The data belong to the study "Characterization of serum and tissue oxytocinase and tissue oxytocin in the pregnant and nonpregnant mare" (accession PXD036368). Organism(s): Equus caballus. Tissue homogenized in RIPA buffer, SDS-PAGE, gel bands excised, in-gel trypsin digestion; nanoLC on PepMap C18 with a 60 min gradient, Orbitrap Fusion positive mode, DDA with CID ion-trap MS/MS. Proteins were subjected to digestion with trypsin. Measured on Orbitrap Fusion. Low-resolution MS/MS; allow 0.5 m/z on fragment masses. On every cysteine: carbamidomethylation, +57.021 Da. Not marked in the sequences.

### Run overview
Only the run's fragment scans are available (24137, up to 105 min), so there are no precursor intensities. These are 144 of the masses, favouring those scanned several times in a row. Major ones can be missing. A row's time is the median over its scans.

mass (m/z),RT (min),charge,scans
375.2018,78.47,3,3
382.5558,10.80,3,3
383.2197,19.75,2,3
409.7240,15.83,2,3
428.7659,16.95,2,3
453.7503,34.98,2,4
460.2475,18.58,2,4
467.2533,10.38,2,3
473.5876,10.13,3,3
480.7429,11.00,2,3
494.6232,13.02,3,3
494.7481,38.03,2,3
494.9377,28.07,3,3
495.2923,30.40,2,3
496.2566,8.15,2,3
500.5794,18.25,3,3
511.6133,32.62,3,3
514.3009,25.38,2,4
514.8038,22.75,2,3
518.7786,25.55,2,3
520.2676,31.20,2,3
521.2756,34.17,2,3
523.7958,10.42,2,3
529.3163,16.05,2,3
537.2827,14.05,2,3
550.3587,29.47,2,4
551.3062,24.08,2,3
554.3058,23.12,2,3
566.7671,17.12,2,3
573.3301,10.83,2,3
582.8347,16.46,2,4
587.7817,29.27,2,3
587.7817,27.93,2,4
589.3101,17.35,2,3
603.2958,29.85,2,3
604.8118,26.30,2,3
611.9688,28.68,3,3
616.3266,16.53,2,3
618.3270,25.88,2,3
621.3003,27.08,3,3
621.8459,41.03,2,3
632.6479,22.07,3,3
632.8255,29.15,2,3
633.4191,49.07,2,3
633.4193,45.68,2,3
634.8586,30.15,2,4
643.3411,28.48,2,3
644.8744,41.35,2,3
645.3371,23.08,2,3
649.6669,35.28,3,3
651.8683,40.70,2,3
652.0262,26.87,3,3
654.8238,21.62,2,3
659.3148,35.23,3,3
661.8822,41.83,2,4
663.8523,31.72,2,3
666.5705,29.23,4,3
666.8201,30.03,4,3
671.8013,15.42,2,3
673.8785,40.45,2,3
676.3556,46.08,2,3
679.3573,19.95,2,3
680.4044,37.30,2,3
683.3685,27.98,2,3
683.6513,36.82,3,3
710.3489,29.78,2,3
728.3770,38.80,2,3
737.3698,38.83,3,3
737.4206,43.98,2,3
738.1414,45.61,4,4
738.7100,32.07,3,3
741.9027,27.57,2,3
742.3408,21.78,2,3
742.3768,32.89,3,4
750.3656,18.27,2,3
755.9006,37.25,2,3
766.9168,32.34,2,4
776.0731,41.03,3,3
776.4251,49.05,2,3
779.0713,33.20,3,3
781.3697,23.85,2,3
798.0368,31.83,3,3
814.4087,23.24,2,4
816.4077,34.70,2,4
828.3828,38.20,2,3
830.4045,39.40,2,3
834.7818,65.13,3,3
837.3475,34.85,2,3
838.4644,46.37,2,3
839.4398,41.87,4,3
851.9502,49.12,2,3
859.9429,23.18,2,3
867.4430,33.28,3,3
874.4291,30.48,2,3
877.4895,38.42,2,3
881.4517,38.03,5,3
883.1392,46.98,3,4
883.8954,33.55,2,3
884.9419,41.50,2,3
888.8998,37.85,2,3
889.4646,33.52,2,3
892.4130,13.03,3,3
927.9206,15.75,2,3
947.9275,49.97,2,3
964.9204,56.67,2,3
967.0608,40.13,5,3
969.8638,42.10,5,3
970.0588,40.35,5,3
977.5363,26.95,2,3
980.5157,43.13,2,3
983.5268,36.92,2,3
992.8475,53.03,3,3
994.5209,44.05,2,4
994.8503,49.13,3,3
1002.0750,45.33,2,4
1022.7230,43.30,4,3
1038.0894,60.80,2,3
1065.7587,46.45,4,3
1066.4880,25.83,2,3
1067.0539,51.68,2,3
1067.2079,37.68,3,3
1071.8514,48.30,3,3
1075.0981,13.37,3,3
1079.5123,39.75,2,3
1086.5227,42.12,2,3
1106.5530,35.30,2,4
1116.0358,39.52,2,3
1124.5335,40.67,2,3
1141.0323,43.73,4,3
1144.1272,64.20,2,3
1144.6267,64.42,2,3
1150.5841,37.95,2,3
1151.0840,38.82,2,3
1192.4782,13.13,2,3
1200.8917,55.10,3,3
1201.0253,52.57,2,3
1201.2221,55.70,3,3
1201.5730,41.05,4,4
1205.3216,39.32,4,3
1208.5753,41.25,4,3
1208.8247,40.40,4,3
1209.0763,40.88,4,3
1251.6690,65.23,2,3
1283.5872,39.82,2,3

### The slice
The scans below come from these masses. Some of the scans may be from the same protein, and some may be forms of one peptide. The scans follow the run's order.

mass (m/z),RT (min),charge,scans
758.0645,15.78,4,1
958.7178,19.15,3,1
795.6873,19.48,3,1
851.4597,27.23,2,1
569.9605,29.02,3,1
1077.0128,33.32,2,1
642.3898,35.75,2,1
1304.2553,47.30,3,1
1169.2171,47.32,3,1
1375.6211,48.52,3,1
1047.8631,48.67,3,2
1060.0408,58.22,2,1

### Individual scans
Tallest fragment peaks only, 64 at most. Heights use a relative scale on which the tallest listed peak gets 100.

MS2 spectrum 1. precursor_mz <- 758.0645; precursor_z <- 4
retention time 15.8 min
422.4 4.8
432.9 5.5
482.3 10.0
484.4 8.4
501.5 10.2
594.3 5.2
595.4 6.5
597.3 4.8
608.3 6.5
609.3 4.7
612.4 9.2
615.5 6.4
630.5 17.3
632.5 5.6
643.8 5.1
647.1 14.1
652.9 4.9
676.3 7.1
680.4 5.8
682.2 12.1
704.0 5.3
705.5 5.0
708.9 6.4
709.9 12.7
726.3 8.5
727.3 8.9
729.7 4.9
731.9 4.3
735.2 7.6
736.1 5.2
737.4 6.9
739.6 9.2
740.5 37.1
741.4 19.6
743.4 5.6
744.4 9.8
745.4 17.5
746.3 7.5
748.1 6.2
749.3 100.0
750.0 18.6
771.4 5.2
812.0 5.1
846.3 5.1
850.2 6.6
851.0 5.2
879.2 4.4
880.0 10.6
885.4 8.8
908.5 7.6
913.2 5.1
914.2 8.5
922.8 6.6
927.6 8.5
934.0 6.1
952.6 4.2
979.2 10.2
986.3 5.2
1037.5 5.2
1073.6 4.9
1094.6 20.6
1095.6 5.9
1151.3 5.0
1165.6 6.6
Peptide matches:
#1 RGNSEACSPCHCSPVGSLSTQCDSYGR: 90%
From: Laminin subunit gamma-1 (LAMC1, F7CV04)
Ions assigned:
422.4 4.8 (unassigned)
432.9 5.5 (unassigned)
482.3 10.0 (y4)
484.4 8.4 (unassigned)
501.5 10.2 (unassigned)
594.3 5.2 (unassigned)
595.4 6.5 (unassigned)
597.3 4.8 (unassigned)
608.3 6.5 (unassigned)
609.3 4.7 (unassigned)
612.4 9.2 (unassigned)
615.5 6.4 (unassigned)
630.5 17.3 (unassigned)
632.5 5.6 (unassigned)
643.8 5.1 (unassigned)
647.1 14.1 (unassigned)
652.9 4.9 (unassigned)
676.3 7.1 (unassigned)
680.4 5.8 (unassigned)
682.2 12.1 (b19^3+)
704.0 5.3 (unassigned)
705.5 5.0 (unassigned)
708.9 6.4 (unassigned)
709.9 12.7 (unassigned)
726.3 8.5 (unassigned)
727.3 8.9 (unassigned)
729.7 4.9 (unassigned)
731.9 4.3 (unassigned)
735.2 7.6 (unassigned)
736.1 5.2 (unassigned)
737.4 6.9 (unassigned)
739.6 9.2 (unassigned)
740.5 37.1 (unassigned)
741.4 19.6 (unassigned)
743.4 5.6 (unassigned)
744.4 9.8 (unassigned)
745.4 17.5 (unassigned)
746.3 7.5 (unassigned)
748.1 6.2 (unassigned)
749.3 100.0 (unassigned)
750.0 18.6 (unassigned)
771.4 5.2 (unassigned)
812.0 5.1 (unassigned)
846.3 5.1 (unassigned)
850.2 6.6 (unassigned)
851.0 5.2 (unassigned)
879.2 4.4 (unassigned)
880.0 10.6 (unassigned)
885.4 8.8 (y7)
908.5 7.6 (unassigned)
913.2 5.1 (unassigned)
914.2 8.5 (unassigned)
922.8 6.6 (unassigned)
927.6 8.5 (unassigned)
934.0 6.1 (unassigned)
952.6 4.2 (unassigned)
979.2 10.2 (b18^2+)
986.3 5.2 (y8)
1037.5 5.2 (unassigned)
1073.6 4.9 (unassigned)
1094.6 20.6 (unassigned)
1095.6 5.9 (unassigned)
1151.3 5.0 (unassigned)
1165.6 6.6 (unassigned)

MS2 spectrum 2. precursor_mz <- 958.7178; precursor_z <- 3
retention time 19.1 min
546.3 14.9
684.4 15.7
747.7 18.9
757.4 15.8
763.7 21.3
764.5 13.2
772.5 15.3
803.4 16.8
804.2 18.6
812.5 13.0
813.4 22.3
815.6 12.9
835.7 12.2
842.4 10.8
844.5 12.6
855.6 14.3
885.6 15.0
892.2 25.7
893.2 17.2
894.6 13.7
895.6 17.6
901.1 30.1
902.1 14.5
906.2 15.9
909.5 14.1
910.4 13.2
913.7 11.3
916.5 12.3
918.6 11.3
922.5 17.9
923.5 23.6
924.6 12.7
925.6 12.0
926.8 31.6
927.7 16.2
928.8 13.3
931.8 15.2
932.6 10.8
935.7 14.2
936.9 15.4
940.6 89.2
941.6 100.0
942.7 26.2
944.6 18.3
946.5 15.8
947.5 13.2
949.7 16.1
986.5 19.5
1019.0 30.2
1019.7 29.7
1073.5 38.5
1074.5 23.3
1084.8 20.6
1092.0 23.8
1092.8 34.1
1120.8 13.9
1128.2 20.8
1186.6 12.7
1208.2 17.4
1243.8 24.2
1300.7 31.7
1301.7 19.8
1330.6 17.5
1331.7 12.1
Peptide matches:
#1 GNSEACSPCHCSPVGSLSTQCDSYGR via the M+1 peak: 90%
From: Laminin subunit gamma-1 (LAMC1, F7CV04)
Ions assigned:
546.3 14.9 (unassigned)
684.4 15.7 (unassigned)
747.7 18.9 (unassigned)
757.4 15.8 (y6)
763.7 21.3 (unassigned)
764.5 13.2 (unassigned)
772.5 15.3 (b14^2+)
803.4 16.8 (b8)
804.2 18.6 (unassigned)
812.5 13.0 (unassigned)
813.4 22.3 (unassigned)
815.6 12.9 (unassigned)
835.7 12.2 (unassigned)
842.4 10.8 (unassigned)
844.5 12.6 (b16^2+)
855.6 14.3 (unassigned)
885.6 15.0 (unassigned)
892.2 25.7 (unassigned)
893.2 17.2 (unassigned)
894.6 13.7 (unassigned)
895.6 17.6 (unassigned)
901.1 30.1 (b17^2+)
902.1 14.5 (unassigned)
906.2 15.9 (unassigned)
909.5 14.1 (unassigned)
910.4 13.2 (unassigned)
913.7 11.3 (unassigned)
916.5 12.3 (unassigned)
918.6 11.3 (unassigned)
922.5 17.9 (unassigned)
923.5 23.6 (unassigned)
924.6 12.7 (unassigned)
925.6 12.0 (unassigned)
926.8 31.6 (unassigned)
927.7 16.2 (unassigned)
928.8 13.3 (unassigned)
931.8 15.2 (unassigned)
932.6 10.8 (unassigned)
935.7 14.2 (unassigned)
936.9 15.4 (unassigned)
940.6 89.2 (unassigned)
941.6 100.0 (unassigned)
942.7 26.2 (unassigned)
944.6 18.3 (b18^2+)
946.5 15.8 (unassigned)
947.5 13.2 (unassigned)
949.7 16.1 (unassigned)
986.5 19.5 (y8)
1019.0 30.2 (unassigned)
1019.7 29.7 (unassigned)
1073.5 38.5 (y9)
1074.5 23.3 (y9 isotope)
1084.8 20.6 (y19^2+)
1092.0 23.8 (unassigned)
1092.8 34.1 (unassigned)
1120.8 13.9 (unassigned)
1128.2 20.8 (y20^2+)
1186.6 12.7 (y10)
1208.2 17.4 (y21^2+)
1243.8 24.2 (y22^2+)
1300.7 31.7 (unassigned)
1301.7 19.8 (unassigned)
1330.6 17.5 (y12)
1331.7 12.1 (y12 isotope)

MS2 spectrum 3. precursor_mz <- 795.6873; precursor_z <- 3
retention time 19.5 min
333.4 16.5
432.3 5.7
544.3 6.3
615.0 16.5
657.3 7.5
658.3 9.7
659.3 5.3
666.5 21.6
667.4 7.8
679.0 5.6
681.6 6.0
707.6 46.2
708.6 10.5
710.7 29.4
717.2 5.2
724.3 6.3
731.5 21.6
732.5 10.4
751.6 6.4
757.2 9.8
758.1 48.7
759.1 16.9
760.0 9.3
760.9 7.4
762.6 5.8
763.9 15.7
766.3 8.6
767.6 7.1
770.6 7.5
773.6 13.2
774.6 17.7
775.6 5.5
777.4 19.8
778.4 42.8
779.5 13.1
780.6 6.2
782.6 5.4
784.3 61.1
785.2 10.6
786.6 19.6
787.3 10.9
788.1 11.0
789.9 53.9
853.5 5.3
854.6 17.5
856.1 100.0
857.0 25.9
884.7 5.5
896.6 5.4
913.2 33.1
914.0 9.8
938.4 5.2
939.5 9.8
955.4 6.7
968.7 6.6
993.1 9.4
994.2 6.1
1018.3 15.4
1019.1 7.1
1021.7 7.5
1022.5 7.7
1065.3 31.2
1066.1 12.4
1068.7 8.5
Peptide matches:
#1 QQSGCNPVTGQCECLPHVTGR: 99%
From: Laminin subunit gamma-1 (LAMC1, F7CV04)
Ions assigned:
333.4 16.5 (y3)
432.3 5.7 (y4)
544.3 6.3 (b5-17)
615.0 16.5 (y10^2+)
657.3 7.5 (b6-18)
658.3 9.7 (b6-17)
659.3 5.3 (b6-17 isotope)
666.5 21.6 (y6)
667.4 7.8 (y6 isotope)
679.0 5.6 (y11^2+)
681.6 6.0 (unassigned)
707.6 46.2 (y12^2+)
708.6 10.5 (unassigned)
710.7 29.4 (y19^3+)
717.2 5.2 (unassigned)
724.3 6.3 (unassigned)
731.5 21.6 (unassigned)
732.5 10.4 (unassigned)
751.6 6.4 (unassigned)
757.2 9.8 (unassigned)
758.1 48.7 (y13^2+)
759.1 16.9 (unassigned)
760.0 9.3 (unassigned)
760.9 7.4 (unassigned)
762.6 5.8 (unassigned)
763.9 15.7 (unassigned)
766.3 8.6 (unassigned)
767.6 7.1 (unassigned)
770.6 7.5 (unassigned)
773.6 13.2 (unassigned)
774.6 17.7 (unassigned)
775.6 5.5 (unassigned)
777.4 19.8 (unassigned)
778.4 42.8 (unassigned)
779.5 13.1 (unassigned)
780.6 6.2 (unassigned)
782.6 5.4 (unassigned)
784.3 61.1 (unassigned)
785.2 10.6 (unassigned)
786.6 19.6 (unassigned)
787.3 10.9 (unassigned)
788.1 11.0 (unassigned)
789.9 53.9 (precursor-18^3+)
853.5 5.3 (b8-18)
854.6 17.5 (unassigned)
856.1 100.0 (y15^2+)
857.0 25.9 (unassigned)
884.7 5.5 (unassigned)
896.6 5.4 (unassigned)
913.2 33.1 (y16^2+)
914.0 9.8 (unassigned)
938.4 5.2 (unassigned)
939.5 9.8 (y8)
955.4 6.7 (b9-17)
968.7 6.6 (unassigned)
993.1 9.4 (y17^2+)
994.2 6.1 (unassigned)
1018.3 15.4 (unassigned)
1019.1 7.1 (unassigned)
1021.7 7.5 (y18^2+)
1022.5 7.7 (unassigned)
1065.3 31.2 (y19^2+)
1066.1 12.4 (unassigned)
1068.7 8.5 (y9)

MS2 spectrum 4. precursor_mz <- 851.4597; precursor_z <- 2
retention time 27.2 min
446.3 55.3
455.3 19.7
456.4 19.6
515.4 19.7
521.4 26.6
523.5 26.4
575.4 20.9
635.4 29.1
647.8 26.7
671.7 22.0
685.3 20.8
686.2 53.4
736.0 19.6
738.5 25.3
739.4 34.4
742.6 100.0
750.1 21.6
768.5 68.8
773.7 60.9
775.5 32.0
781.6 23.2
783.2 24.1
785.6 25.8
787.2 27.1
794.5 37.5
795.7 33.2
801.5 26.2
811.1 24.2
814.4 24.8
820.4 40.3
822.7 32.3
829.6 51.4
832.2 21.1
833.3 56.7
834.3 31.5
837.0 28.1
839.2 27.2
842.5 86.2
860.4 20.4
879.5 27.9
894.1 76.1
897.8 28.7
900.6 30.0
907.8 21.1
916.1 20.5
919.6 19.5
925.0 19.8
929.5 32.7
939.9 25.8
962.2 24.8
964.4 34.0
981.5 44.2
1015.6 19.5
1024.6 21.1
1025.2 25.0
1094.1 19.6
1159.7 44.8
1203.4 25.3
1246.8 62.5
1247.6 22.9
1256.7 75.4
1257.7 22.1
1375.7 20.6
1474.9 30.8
Peptide matches:
#1 ARVESTEQLIEIASR: 99%
From: Laminin subunit gamma-1 (LAMC1, F7CV04)
Ions assigned:
446.3 55.3 (y4)
455.3 19.7 (unassigned)
456.4 19.6 (unassigned)
515.4 19.7 (a5)
521.4 26.6 (unassigned)
523.5 26.4 (unassigned)
575.4 20.9 (y5)
635.4 29.1 (unassigned)
647.8 26.7 (unassigned)
671.7 22.0 (unassigned)
685.3 20.8 (unassigned)
686.2 53.4 (unassigned)
736.0 19.6 (unassigned)
738.5 25.3 (unassigned)
739.4 34.4 (unassigned)
742.6 100.0 (unassigned)
750.1 21.6 (unassigned)
768.5 68.8 (unassigned)
773.7 60.9 (unassigned)
775.5 32.0 (unassigned)
781.6 23.2 (unassigned)
783.2 24.1 (unassigned)
785.6 25.8 (unassigned)
787.2 27.1 (unassigned)
794.5 37.5 (unassigned)
795.7 33.2 (unassigned)
801.5 26.2 (y7)
811.1 24.2 (unassigned)
814.4 24.8 (unassigned)
820.4 40.3 (unassigned)
822.7 32.3 (unassigned)
829.6 51.4 (unassigned)
832.2 21.1 (unassigned)
833.3 56.7 (unassigned)
834.3 31.5 (unassigned)
837.0 28.1 (unassigned)
839.2 27.2 (unassigned)
842.5 86.2 (precursor-18^2+)
860.4 20.4 (unassigned)
879.5 27.9 (unassigned)
894.1 76.1 (unassigned)
897.8 28.7 (unassigned)
900.6 30.0 (unassigned)
907.8 21.1 (unassigned)
916.1 20.5 (unassigned)
919.6 19.5 (unassigned)
925.0 19.8 (unassigned)
929.5 32.7 (y8)
939.9 25.8 (unassigned)
962.2 24.8 (unassigned)
964.4 34.0 (unassigned)
981.5 44.2 (unassigned)
1015.6 19.5 (unassigned)
1024.6 21.1 (unassigned)
1025.2 25.0 (unassigned)
1094.1 19.6 (unassigned)
1159.7 44.8 (y10)
1203.4 25.3 (unassigned)
1246.8 62.5 (y11)
1247.6 22.9 (y11 isotope)
1256.7 75.4 (b11)
1257.7 22.1 (b11 isotope)
1375.7 20.6 (y12)
1474.9 30.8 (y13)

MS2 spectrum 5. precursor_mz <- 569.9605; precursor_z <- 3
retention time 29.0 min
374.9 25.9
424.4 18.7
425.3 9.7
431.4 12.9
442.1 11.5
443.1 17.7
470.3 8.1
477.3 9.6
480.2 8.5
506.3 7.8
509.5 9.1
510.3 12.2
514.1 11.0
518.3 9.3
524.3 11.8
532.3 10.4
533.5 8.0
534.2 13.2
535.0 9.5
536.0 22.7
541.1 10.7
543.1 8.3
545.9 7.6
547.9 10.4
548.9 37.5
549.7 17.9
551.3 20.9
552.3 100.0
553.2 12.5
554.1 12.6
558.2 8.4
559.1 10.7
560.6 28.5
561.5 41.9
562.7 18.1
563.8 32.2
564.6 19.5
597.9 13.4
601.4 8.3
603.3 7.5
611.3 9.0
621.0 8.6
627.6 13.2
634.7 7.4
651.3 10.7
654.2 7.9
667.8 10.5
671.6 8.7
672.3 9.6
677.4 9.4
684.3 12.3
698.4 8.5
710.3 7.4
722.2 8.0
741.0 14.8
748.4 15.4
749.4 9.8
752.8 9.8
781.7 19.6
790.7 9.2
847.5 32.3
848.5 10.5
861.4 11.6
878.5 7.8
Peptide matches:
#1 ARPEFM[+15.9949]LPVHFYGK: 99%
From: Alpha-1,4 glucan phosphorylase (PYGL, A0A9L0TSV9)
Ions assigned:
374.9 25.9 (b6^2+)
424.4 18.7 (y7^2+)
425.3 9.7 (unassigned)
431.4 12.9 (b7^2+)
442.1 11.5 (unassigned)
443.1 17.7 (unassigned)
470.3 8.1 (unassigned)
477.3 9.6 (unassigned)
480.2 8.5 (unassigned)
506.3 7.8 (unassigned)
509.5 9.1 (unassigned)
510.3 12.2 (unassigned)
514.1 11.0 (y4)
518.3 9.3 (unassigned)
524.3 11.8 (unassigned)
532.3 10.4 (unassigned)
533.5 8.0 (unassigned)
534.2 13.2 (unassigned)
535.0 9.5 (unassigned)
536.0 22.7 (unassigned)
541.1 10.7 (unassigned)
543.1 8.3 (unassigned)
545.9 7.6 (unassigned)
547.9 10.4 (unassigned)
548.9 37.5 (unassigned)
549.7 17.9 (unassigned)
551.3 20.9 (unassigned)
552.3 100.0 (unassigned)
553.2 12.5 (unassigned)
554.1 12.6 (unassigned)
558.2 8.4 (unassigned)
559.1 10.7 (unassigned)
560.6 28.5 (unassigned)
561.5 41.9 (unassigned)
562.7 18.1 (unassigned)
563.8 32.2 (precursor-18^3+)
564.6 19.5 (unassigned)
597.9 13.4 (b10^2+)
601.4 8.3 (b5)
603.3 7.5 (unassigned)
611.3 9.0 (unassigned)
621.0 8.6 (unassigned)
627.6 13.2 (unassigned)
634.7 7.4 (unassigned)
651.3 10.7 (y5)
654.2 7.9 (unassigned)
667.8 10.5 (unassigned)
671.6 8.7 (b11^2+)
672.3 9.6 (unassigned)
677.4 9.4 (unassigned)
684.3 12.3 (unassigned)
698.4 8.5 (unassigned)
710.3 7.4 (unassigned)
722.2 8.0 (unassigned)
741.0 14.8 (y12^2+)
748.4 15.4 (b6)
749.4 9.8 (unassigned)
752.8 9.8 (unassigned)
781.7 19.6 (unassigned)
790.7 9.2 (unassigned)
847.5 32.3 (y7)
848.5 10.5 (y7 isotope)
861.4 11.6 (b7)
878.5 7.8 (unassigned)

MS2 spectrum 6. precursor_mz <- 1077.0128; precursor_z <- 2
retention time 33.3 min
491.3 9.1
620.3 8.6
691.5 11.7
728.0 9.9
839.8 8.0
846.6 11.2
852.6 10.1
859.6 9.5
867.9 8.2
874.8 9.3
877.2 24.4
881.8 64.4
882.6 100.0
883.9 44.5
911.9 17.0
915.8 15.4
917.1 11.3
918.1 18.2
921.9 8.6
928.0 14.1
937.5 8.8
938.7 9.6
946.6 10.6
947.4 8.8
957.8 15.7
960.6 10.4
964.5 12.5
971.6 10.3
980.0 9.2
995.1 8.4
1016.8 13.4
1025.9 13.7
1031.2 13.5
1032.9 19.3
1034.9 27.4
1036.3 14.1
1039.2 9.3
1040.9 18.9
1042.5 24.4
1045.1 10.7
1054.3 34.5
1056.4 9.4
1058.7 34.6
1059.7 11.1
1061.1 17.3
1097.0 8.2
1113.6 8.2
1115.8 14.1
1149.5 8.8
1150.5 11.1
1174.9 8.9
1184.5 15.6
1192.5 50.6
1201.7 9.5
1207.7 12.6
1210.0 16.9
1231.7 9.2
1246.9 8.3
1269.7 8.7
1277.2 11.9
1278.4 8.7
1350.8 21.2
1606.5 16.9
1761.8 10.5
Peptide matches:
#1 GNFVAQDTLECQVAEVGSTK: 90%
From: exo-alpha-sialidase (NEU2, A0A3Q2HWQ9)
Ions assigned:
491.3 9.1 (y5)
620.3 8.6 (y6)
691.5 11.7 (y7)
728.0 9.9 (unassigned)
839.8 8.0 (unassigned)
846.6 11.2 (unassigned)
852.6 10.1 (unassigned)
859.6 9.5 (unassigned)
867.9 8.2 (unassigned)
874.8 9.3 (unassigned)
877.2 24.4 (unassigned)
881.8 64.4 (unassigned)
882.6 100.0 (unassigned)
883.9 44.5 (unassigned)
911.9 17.0 (unassigned)
915.8 15.4 (unassigned)
917.1 11.3 (unassigned)
918.1 18.2 (y17^2+)
921.9 8.6 (unassigned)
928.0 14.1 (unassigned)
937.5 8.8 (unassigned)
938.7 9.6 (unassigned)
946.6 10.6 (b9)
947.4 8.8 (unassigned)
957.8 15.7 (unassigned)
960.6 10.4 (unassigned)
964.5 12.5 (unassigned)
971.6 10.3 (unassigned)
980.0 9.2 (unassigned)
995.1 8.4 (unassigned)
1016.8 13.4 (unassigned)
1025.9 13.7 (unassigned)
1031.2 13.5 (unassigned)
1032.9 19.3 (unassigned)
1034.9 27.4 (unassigned)
1036.3 14.1 (unassigned)
1039.2 9.3 (unassigned)
1040.9 18.9 (unassigned)
1042.5 24.4 (unassigned)
1045.1 10.7 (unassigned)
1054.3 34.5 (unassigned)
1056.4 9.4 (unassigned)
1058.7 34.6 (unassigned)
1059.7 11.1 (unassigned)
1061.1 17.3 (unassigned)
1097.0 8.2 (unassigned)
1113.6 8.2 (unassigned)
1115.8 14.1 (unassigned)
1149.5 8.8 (unassigned)
1150.5 11.1 (unassigned)
1174.9 8.9 (unassigned)
1184.5 15.6 (unassigned)
1192.5 50.6 (unassigned)
1201.7 9.5 (unassigned)
1207.7 12.6 (y11)
1210.0 16.9 (unassigned)
1231.7 9.2 (unassigned)
1246.9 8.3 (unassigned)
1269.7 8.7 (unassigned)
1277.2 11.9 (unassigned)
1278.4 8.7 (unassigned)
1350.8 21.2 (unassigned)
1606.5 16.9 (unassigned)
1761.8 10.5 (b16)

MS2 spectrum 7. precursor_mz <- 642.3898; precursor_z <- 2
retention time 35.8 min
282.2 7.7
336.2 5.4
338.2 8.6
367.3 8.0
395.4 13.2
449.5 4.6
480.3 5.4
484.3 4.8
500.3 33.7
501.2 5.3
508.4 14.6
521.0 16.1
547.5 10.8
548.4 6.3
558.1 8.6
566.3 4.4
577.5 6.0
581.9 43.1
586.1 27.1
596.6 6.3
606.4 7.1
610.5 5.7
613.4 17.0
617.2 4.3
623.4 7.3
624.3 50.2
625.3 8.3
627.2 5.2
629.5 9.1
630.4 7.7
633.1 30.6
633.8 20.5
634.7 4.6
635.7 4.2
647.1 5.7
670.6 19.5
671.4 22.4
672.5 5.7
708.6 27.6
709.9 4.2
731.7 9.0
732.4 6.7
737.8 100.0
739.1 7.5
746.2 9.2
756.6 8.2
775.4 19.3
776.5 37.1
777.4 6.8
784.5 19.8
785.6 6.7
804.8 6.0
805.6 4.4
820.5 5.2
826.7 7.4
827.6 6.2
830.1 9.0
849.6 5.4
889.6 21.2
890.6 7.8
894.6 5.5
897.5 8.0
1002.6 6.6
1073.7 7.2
Peptide matches:
#1 IPALLYLPQQK: 99%
From: exo-alpha-sialidase (NEU2, A0A3Q2HWQ9)
Ions assigned:
282.2 7.7 (b3)
336.2 5.4 (unassigned)
338.2 8.6 (unassigned)
367.3 8.0 (a4)
395.4 13.2 (b4)
449.5 4.6 (unassigned)
480.3 5.4 (unassigned)
484.3 4.8 (unassigned)
500.3 33.7 (y4)
501.2 5.3 (y4 isotope)
508.4 14.6 (b5)
521.0 16.1 (unassigned)
547.5 10.8 (unassigned)
548.4 6.3 (unassigned)
558.1 8.6 (unassigned)
566.3 4.4 (unassigned)
577.5 6.0 (unassigned)
581.9 43.1 (unassigned)
586.1 27.1 (y10^2+)
596.6 6.3 (unassigned)
606.4 7.1 (unassigned)
610.5 5.7 (unassigned)
613.4 17.0 (y5)
617.2 4.3 (unassigned)
623.4 7.3 (unassigned)
624.3 50.2 (unassigned)
625.3 8.3 (unassigned)
627.2 5.2 (unassigned)
629.5 9.1 (unassigned)
630.4 7.7 (unassigned)
633.1 30.6 (precursor-18^2+)
633.8 20.5 (unassigned)
634.7 4.6 (unassigned)
635.7 4.2 (unassigned)
647.1 5.7 (unassigned)
670.6 19.5 (unassigned)
671.4 22.4 (b6)
672.5 5.7 (b6 isotope)
708.6 27.6 (unassigned)
709.9 4.2 (unassigned)
731.7 9.0 (unassigned)
732.4 6.7 (unassigned)
737.8 100.0 (unassigned)
739.1 7.5 (unassigned)
746.2 9.2 (unassigned)
756.6 8.2 (a7)
775.4 19.3 (unassigned)
776.5 37.1 (y6)
777.4 6.8 (y6 isotope)
784.5 19.8 (b7)
785.6 6.7 (b7 isotope)
804.8 6.0 (unassigned)
805.6 4.4 (unassigned)
820.5 5.2 (unassigned)
826.7 7.4 (unassigned)
827.6 6.2 (unassigned)
830.1 9.0 (unassigned)
849.6 5.4 (unassigned)
889.6 21.2 (y7)
890.6 7.8 (y7 isotope)
894.6 5.5 (unassigned)
897.5 8.0 (unassigned)
1002.6 6.6 (y8)
1073.7 7.2 (y9)

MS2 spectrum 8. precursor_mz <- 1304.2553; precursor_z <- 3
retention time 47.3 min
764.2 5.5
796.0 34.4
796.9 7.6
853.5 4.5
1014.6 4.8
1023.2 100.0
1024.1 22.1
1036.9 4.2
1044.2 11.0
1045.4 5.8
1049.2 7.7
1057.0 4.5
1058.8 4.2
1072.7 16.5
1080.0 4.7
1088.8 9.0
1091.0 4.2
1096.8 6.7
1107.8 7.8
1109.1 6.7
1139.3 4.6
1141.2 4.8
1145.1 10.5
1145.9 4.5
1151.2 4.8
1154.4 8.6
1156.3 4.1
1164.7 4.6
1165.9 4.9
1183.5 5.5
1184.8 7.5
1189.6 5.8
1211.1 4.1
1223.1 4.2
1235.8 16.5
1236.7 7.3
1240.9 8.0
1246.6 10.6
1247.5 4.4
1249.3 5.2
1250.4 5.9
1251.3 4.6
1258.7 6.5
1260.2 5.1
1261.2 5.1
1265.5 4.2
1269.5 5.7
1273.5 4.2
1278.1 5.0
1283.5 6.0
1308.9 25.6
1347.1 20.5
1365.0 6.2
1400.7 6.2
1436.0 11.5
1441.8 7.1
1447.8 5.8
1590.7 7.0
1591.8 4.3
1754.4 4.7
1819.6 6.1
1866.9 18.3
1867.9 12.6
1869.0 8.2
Peptide matches:
#1 LGLGIDEDEVAAEEPSAAVPDEIPPLEGDEDASRM[+15.9949]EE: 90%
From: Heat shock protein HSP 90-beta (HSP90AB1, Q9GKX8)
Ions assigned:
764.2 5.5 (unassigned)
796.0 34.4 (y14^2+)
796.9 7.6 (unassigned)
853.5 4.5 (y7)
1014.6 4.8 (unassigned)
1023.2 100.0 (y18^2+)
1024.1 22.1 (unassigned)
1036.9 4.2 (unassigned)
1044.2 11.0 (unassigned)
1045.4 5.8 (unassigned)
1049.2 7.7 (unassigned)
1057.0 4.5 (unassigned)
1058.8 4.2 (unassigned)
1072.7 16.5 (y19^2+)
1080.0 4.7 (unassigned)
1088.8 9.0 (unassigned)
1091.0 4.2 (unassigned)
1096.8 6.7 (unassigned)
1107.8 7.8 (unassigned)
1109.1 6.7 (unassigned)
1139.3 4.6 (unassigned)
1141.2 4.8 (unassigned)
1145.1 10.5 (unassigned)
1145.9 4.5 (unassigned)
1151.2 4.8 (unassigned)
1154.4 8.6 (y10)
1156.3 4.1 (unassigned)
1164.7 4.6 (unassigned)
1165.9 4.9 (unassigned)
1183.5 5.5 (b12)
1184.8 7.5 (unassigned)
1189.6 5.8 (unassigned)
1211.1 4.1 (unassigned)
1223.1 4.2 (unassigned)
1235.8 16.5 (y23^2+)
1236.7 7.3 (unassigned)
1240.9 8.0 (unassigned)
1246.6 10.6 (unassigned)
1247.5 4.4 (unassigned)
1249.3 5.2 (unassigned)
1250.4 5.9 (unassigned)
1251.3 4.6 (unassigned)
1258.7 6.5 (unassigned)
1260.2 5.1 (unassigned)
1261.2 5.1 (unassigned)
1265.5 4.2 (y11-18)
1269.5 5.7 (unassigned)
1273.5 4.2 (unassigned)
1278.1 5.0 (unassigned)
1283.5 6.0 (y11)
1308.9 25.6 (unassigned)
1347.1 20.5 (unassigned)
1365.0 6.2 (unassigned)
1400.7 6.2 (unassigned)
1436.0 11.5 (y27^2+)
1441.8 7.1 (b14)
1447.8 5.8 (unassigned)
1590.7 7.0 (y14)
1591.8 4.3 (y14 isotope)
1754.4 4.7 (unassigned)
1819.6 6.1 (unassigned)
1866.9 18.3 (b19)
1867.9 12.6 (b19 isotope)
1869.0 8.2 (unassigned)

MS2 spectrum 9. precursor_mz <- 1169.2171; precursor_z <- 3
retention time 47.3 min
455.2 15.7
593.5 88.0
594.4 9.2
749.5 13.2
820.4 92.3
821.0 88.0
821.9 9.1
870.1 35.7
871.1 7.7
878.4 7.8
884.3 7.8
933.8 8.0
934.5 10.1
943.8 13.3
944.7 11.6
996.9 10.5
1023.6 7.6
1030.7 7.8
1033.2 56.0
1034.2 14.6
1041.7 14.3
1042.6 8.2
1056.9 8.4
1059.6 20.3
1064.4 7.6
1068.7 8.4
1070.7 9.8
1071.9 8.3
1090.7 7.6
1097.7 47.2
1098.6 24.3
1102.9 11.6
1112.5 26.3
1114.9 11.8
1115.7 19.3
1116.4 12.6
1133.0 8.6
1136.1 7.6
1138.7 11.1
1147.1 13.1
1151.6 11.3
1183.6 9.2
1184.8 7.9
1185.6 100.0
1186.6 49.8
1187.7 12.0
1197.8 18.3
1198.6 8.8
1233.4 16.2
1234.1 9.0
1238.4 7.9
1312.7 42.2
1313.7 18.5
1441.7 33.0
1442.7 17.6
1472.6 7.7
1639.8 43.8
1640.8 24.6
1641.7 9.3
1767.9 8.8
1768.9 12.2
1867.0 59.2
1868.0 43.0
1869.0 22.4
Compared with scan 8, this peptide measures about 405.11 Da lighter. Recurring here: that scan's b12, b14 and b19. Moved by the same mass, divided by the ion's charge: that scan's y10 to 749.5 (y7 here), y11 to 878.4 (y8 here), y14 to 1185.6 (y11 here), y14^2+ to 593.5 (y11^2+ here), y18^2+ to 820.4 (y15^2+ here).
Peptide matches:
#1 LGLGIDEDEVAAEEPSAAVPDEIPPLEGDEDASR: 90%
From: Heat shock protein HSP 90-beta (HSP90AB1, Q9GKX8)
Ions assigned:
455.2 15.7 (unassigned)
593.5 88.0 (y11^2+)
594.4 9.2 (unassigned)
749.5 13.2 (y7)
820.4 92.3 (y15^2+)
821.0 88.0 (unassigned)
821.9 9.1 (unassigned)
870.1 35.7 (y16^2+)
871.1 7.7 (unassigned)
878.4 7.8 (y8)
884.3 7.8 (b18^2+)
933.8 8.0 (b19^2+)
934.5 10.1 (unassigned)
943.8 13.3 (unassigned)
944.7 11.6 (unassigned)
996.9 10.5 (unassigned)
1023.6 7.6 (b10-18)
1030.7 7.8 (unassigned)
1033.2 56.0 (y20^2+)
1034.2 14.6 (unassigned)
1041.7 14.3 (b10)
1042.6 8.2 (b10 isotope)
1056.9 8.4 (unassigned)
1059.6 20.3 (unassigned)
1064.4 7.6 (unassigned)
1068.7 8.4 (unassigned)
1070.7 9.8 (unassigned)
1071.9 8.3 (unassigned)
1090.7 7.6 (unassigned)
1097.7 47.2 (y21^2+)
1098.6 24.3 (unassigned)
1102.9 11.6 (unassigned)
1112.5 26.3 (b11)
1114.9 11.8 (unassigned)
1115.7 19.3 (unassigned)
1116.4 12.6 (unassigned)
1133.0 8.6 (unassigned)
1136.1 7.6 (unassigned)
1138.7 11.1 (unassigned)
1147.1 13.1 (unassigned)
1151.6 11.3 (unassigned)
1183.6 9.2 (b12)
1184.8 7.9 (unassigned)
1185.6 100.0 (y11)
1186.6 49.8 (y11 isotope)
1187.7 12.0 (unassigned)
1197.8 18.3 (y23^2+)
1198.6 8.8 (unassigned)
1233.4 16.2 (y24^2+)
1234.1 9.0 (unassigned)
1238.4 7.9 (unassigned)
1312.7 42.2 (b13)
1313.7 18.5 (b13 isotope)
1441.7 33.0 (b14)
1442.7 17.6 (b14 isotope)
1472.6 7.7 (unassigned)
1639.8 43.8 (y15)
1640.8 24.6 (y15 isotope)
1641.7 9.3 (unassigned)
1767.9 8.8 (b18)
1768.9 12.2 (unassigned)
1867.0 59.2 (b19)
1868.0 43.0 (b19 isotope)
1869.0 22.4 (unassigned)

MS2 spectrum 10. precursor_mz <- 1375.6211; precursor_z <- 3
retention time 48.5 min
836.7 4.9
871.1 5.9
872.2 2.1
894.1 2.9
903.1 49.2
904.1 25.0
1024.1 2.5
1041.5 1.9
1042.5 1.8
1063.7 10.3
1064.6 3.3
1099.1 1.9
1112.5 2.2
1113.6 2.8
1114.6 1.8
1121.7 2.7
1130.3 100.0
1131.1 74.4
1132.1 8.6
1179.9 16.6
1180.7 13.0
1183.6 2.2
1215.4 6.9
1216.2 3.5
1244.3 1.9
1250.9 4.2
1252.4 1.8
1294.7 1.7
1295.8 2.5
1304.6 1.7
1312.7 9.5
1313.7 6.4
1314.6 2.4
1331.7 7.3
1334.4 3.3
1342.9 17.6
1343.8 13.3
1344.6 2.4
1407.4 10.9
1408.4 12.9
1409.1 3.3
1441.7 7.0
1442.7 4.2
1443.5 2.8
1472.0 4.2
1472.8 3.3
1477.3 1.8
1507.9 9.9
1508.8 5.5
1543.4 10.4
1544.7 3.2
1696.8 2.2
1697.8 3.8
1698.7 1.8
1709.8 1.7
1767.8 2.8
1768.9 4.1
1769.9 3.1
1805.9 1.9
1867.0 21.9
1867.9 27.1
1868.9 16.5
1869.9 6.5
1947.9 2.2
Compared with scan 8, the neutral mass is about 214.10 Da heavier. Shared peaks include that scan's b12, b14 and b19. Moved by the same mass, divided by the ion's charge: scan 8's y14^2+ to 903.1 (y16^2+ here), y18^2+ to 1130.3 (y20^2+ here), y19^2+ to 1179.9 (y21^2+ here), y23^2+ to 1342.9 (y25^2+ here).
Peptide matches:
#1 LGLGIDEDEVAAEEPSAAVPDEIPPLEGDEDASRM[+15.9949]EEVD: 90%
From: Heat shock protein HSP 90-beta (HSP90AB1, Q9GKX8)
Ions assigned:
836.7 4.9 (unassigned)
871.1 5.9 (unassigned)
872.2 2.1 (unassigned)
894.1 2.9 (unassigned)
903.1 49.2 (y16^2+)
904.1 25.0 (unassigned)
1024.1 2.5 (y18^2+)
1041.5 1.9 (unassigned)
1042.5 1.8 (unassigned)
1063.7 10.3 (unassigned)
1064.6 3.3 (unassigned)
1099.1 1.9 (unassigned)
1112.5 2.2 (b11)
1113.6 2.8 (unassigned)
1114.6 1.8 (unassigned)
1121.7 2.7 (unassigned)
1130.3 100.0 (y20^2+)
1131.1 74.4 (unassigned)
1132.1 8.6 (unassigned)
1179.9 16.6 (y21^2+)
1180.7 13.0 (unassigned)
1183.6 2.2 (b12)
1215.4 6.9 (y22^2+)
1216.2 3.5 (unassigned)
1244.3 1.9 (unassigned)
1250.9 4.2 (y23^2+)
1252.4 1.8 (unassigned)
1294.7 1.7 (unassigned)
1295.8 2.5 (unassigned)
1304.6 1.7 (unassigned)
1312.7 9.5 (b13)
1313.7 6.4 (b13 isotope)
1314.6 2.4 (unassigned)
1331.7 7.3 (unassigned)
1334.4 3.3 (unassigned)
1342.9 17.6 (y25^2+)
1343.8 13.3 (unassigned)
1344.6 2.4 (unassigned)
1407.4 10.9 (y26^2+)
1408.4 12.9 (unassigned)
1409.1 3.3 (unassigned)
1441.7 7.0 (b14)
1442.7 4.2 (b14 isotope)
1443.5 2.8 (unassigned)
1472.0 4.2 (y27^2+)
1472.8 3.3 (unassigned)
1477.3 1.8 (unassigned)
1507.9 9.9 (unassigned)
1508.8 5.5 (unassigned)
1543.4 10.4 (unassigned)
1544.7 3.2 (unassigned)
1696.8 2.2 (b17)
1697.8 3.8 (unassigned)
1698.7 1.8 (unassigned)
1709.8 1.7 (unassigned)
1767.8 2.8 (b18)
1768.9 4.1 (unassigned)
1769.9 3.1 (unassigned)
1805.9 1.9 (unassigned)
1867.0 21.9 (b19)
1867.9 27.1 (b19 isotope)
1868.9 16.5 (unassigned)
1869.9 6.5 (unassigned)
1947.9 2.2 (unassigned)

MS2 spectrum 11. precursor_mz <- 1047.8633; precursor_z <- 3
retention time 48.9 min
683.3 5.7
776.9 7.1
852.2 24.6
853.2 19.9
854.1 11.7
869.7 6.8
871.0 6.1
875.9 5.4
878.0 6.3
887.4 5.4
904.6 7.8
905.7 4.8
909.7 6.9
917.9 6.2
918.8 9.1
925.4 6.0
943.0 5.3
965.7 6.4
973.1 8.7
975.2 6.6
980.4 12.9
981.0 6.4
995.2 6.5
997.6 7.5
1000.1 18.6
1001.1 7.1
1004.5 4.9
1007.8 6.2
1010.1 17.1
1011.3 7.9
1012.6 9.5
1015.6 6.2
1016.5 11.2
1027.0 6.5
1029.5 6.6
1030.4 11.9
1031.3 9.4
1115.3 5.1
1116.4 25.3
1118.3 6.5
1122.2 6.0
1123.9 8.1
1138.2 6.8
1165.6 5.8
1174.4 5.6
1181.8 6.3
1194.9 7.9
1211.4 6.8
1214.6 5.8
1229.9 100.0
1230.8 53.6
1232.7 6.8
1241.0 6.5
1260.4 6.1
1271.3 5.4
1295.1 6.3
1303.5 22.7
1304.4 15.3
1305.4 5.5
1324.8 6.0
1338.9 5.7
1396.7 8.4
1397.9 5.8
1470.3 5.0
Peptide matches:
#1 TTFDAFPDQVAIQLNDTHPALAIPELM[+15.9949]R via the M+1 peak: 50%
#2 TTFDAFPDQVAIQLNDTHPALAIP[+15.9949]ELMR via the M+1 peak: 10%
#3 other: 40%
The fragments leave the site open.
From: Alpha-1,4 glucan phosphorylase (PYGL, A0A9L0TSV9), if the peptide is right
Ions assigned, taking the likeliest candidate:
683.3 5.7 (b6)
776.9 7.1 (unassigned)
852.2 24.6 (unassigned)
853.2 19.9 (unassigned)
854.1 11.7 (unassigned)
869.7 6.8 (unassigned)
871.0 6.1 (unassigned)
875.9 5.4 (unassigned)
878.0 6.3 (unassigned)
887.4 5.4 (unassigned)
904.6 7.8 (unassigned)
905.7 4.8 (unassigned)
909.7 6.9 (unassigned)
917.9 6.2 (unassigned)
918.8 9.1 (unassigned)
925.4 6.0 (unassigned)
943.0 5.3 (unassigned)
965.7 6.4 (unassigned)
973.1 8.7 (unassigned)
975.2 6.6 (unassigned)
980.4 12.9 (y26^3+)
981.0 6.4 (unassigned)
995.2 6.5 (unassigned)
997.6 7.5 (unassigned)
1000.1 18.6 (unassigned)
1001.1 7.1 (unassigned)
1004.5 4.9 (unassigned)
1007.8 6.2 (unassigned)
1010.1 17.1 (y18^2+)
1011.3 7.9 (unassigned)
1012.6 9.5 (y9-17)
1015.6 6.2 (unassigned)
1016.5 11.2 (unassigned)
1027.0 6.5 (unassigned)
1029.5 6.6 (y9)
1030.4 11.9 (unassigned)
1031.3 9.4 (unassigned)
1115.3 5.1 (unassigned)
1116.4 25.3 (unassigned)
1118.3 6.5 (unassigned)
1122.2 6.0 (unassigned)
1123.9 8.1 (y20^2+)
1138.2 6.8 (unassigned)
1165.6 5.8 (unassigned)
1174.4 5.6 (unassigned)
1181.8 6.3 (unassigned)
1194.9 7.9 (unassigned)
1211.4 6.8 (unassigned)
1214.6 5.8 (unassigned)
1229.9 100.0 (y22^2+)
1230.8 53.6 (unassigned)
1232.7 6.8 (unassigned)
1241.0 6.5 (unassigned)
1260.4 6.1 (unassigned)
1271.3 5.4 (unassigned)
1295.1 6.3 (unassigned)
1303.5 22.7 (y23^2+)
1304.4 15.3 (unassigned)
1305.4 5.5 (unassigned)
1324.8 6.0 (unassigned)
1338.9 5.7 (y24^2+)
1396.7 8.4 (y25^2+)
1397.9 5.8 (unassigned)
1470.3 5.0 (unassigned)

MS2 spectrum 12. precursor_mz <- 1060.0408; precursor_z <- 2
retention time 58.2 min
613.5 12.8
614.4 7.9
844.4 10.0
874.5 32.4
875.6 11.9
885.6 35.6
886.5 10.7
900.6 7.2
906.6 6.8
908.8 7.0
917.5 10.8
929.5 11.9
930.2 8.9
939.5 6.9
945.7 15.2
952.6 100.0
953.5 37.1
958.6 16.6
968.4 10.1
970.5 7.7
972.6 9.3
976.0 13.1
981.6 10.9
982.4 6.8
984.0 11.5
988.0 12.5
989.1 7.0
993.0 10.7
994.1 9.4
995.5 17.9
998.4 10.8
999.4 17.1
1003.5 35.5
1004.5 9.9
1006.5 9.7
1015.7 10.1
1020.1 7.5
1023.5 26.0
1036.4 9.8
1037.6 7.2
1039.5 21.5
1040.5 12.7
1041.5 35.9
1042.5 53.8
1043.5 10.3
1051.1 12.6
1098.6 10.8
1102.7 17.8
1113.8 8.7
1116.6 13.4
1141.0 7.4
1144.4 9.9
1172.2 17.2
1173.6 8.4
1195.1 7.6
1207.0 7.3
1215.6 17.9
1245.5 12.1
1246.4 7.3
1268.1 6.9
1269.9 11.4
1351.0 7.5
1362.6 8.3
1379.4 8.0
Peptide matches:
#1 TFTPFYFLVEPVDTLSSR: 90%
From: Neogenin (NEO1, F6PR19)
Ions assigned:
613.5 12.8 (unassigned)
614.4 7.9 (unassigned)
844.4 10.0 (unassigned)
874.5 32.4 (y8)
875.6 11.9 (y8 isotope)
885.6 35.6 (y15^2+)
886.5 10.7 (unassigned)
900.6 7.2 (unassigned)
906.6 6.8 (unassigned)
908.8 7.0 (unassigned)
917.5 10.8 (unassigned)
929.5 11.9 (unassigned)
930.2 8.9 (unassigned)
939.5 6.9 (unassigned)
945.7 15.2 (unassigned)
952.6 100.0 (unassigned)
953.5 37.1 (unassigned)
958.6 16.6 (unassigned)
968.4 10.1 (unassigned)
970.5 7.7 (unassigned)
972.6 9.3 (unassigned)
976.0 13.1 (unassigned)
981.6 10.9 (unassigned)
982.4 6.8 (unassigned)
984.0 11.5 (unassigned)
988.0 12.5 (unassigned)
989.1 7.0 (unassigned)
993.0 10.7 (unassigned)
994.1 9.4 (unassigned)
995.5 17.9 (unassigned)
998.4 10.8 (unassigned)
999.4 17.1 (b8-18)
1003.5 35.5 (y9)
1004.5 9.9 (y9 isotope)
1006.5 9.7 (unassigned)
1015.7 10.1 (unassigned)
1020.1 7.5 (unassigned)
1023.5 26.0 (unassigned)
1036.4 9.8 (unassigned)
1037.6 7.2 (unassigned)
1039.5 21.5 (unassigned)
1040.5 12.7 (unassigned)
1041.5 35.9 (unassigned)
1042.5 53.8 (unassigned)
1043.5 10.3 (unassigned)
1051.1 12.6 (precursor-18^2+)
1098.6 10.8 (b9-18)
1102.7 17.8 (y10)
1113.8 8.7 (unassigned)
1116.6 13.4 (b9)
1141.0 7.4 (unassigned)
1144.4 9.9 (unassigned)
1172.2 17.2 (unassigned)
1173.6 8.4 (unassigned)
1195.1 7.6 (unassigned)
1207.0 7.3 (unassigned)
1215.6 17.9 (y11)
1245.5 12.1 (b10)
1246.4 7.3 (b10 isotope)
1268.1 6.9 (unassigned)
1269.9 11.4 (unassigned)
1351.0 7.5 (unassigned)
1362.6 8.3 (y12)
1379.4 8.0 (unassigned)

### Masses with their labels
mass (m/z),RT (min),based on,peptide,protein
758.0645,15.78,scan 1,RGNSEACSPCHCSPVGSLSTQCDSYGR,LAMC1
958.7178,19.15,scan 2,GNSEACSPCHCSPVGSLSTQCDSYGR via the M+1 peak,LAMC1
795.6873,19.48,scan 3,QQSGCNPVTGQCECLPHVTGR,LAMC1
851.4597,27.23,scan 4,ARVESTEQLIEIASR,LAMC1
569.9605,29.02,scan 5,ARPEFM[+15.9949]LPVHFYGK,PYGL
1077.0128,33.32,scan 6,GNFVAQDTLECQVAEVGSTK,NEU2
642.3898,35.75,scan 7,IPALLYLPQQK,NEU2
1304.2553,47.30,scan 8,LGLGIDEDEVAAEEPSAAVPDEIPPLEGDEDASRM[+15.9949]EE,HSP90AB1
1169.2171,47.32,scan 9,LGLGIDEDEVAAEEPSAAVPDEIPPLEGDEDASR,HSP90AB1
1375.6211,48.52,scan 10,LGLGIDEDEVAAEEPSAAVPDEIPPLEGDEDASRM[+15.9949]EEVD,HSP90AB1
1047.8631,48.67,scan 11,TTFDAFPDQVAIQLNDTHPALAIPELM[+15.9949]R via the M+1 peak (uncertain),"PYGL, if the peptide is right"
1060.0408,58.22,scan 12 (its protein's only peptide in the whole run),TFTPFYFLVEPVDTLSSR,NEO1 (rests on one peptide)

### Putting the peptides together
- Scans 1, 2, 3 and 4: 4 peptides of Laminin subunit gamma-1 (LAMC1, F7CV04). These scans cover residues 392-418, 897-917 and 1139-1153 of its 1612 residues.
- Scans 6 and 7: 2 peptides of exo-alpha-sialidase (NEU2, A0A3Q2HWQ9). These scans cover residues 60-70 and 247-266 of its 417 residues.
- Scans 8, 9 and 10: 3 peptides of Heat shock protein HSP 90-beta (HSP90AB1, Q9GKX8). These scans cover residues 686-724 of its 724 residues.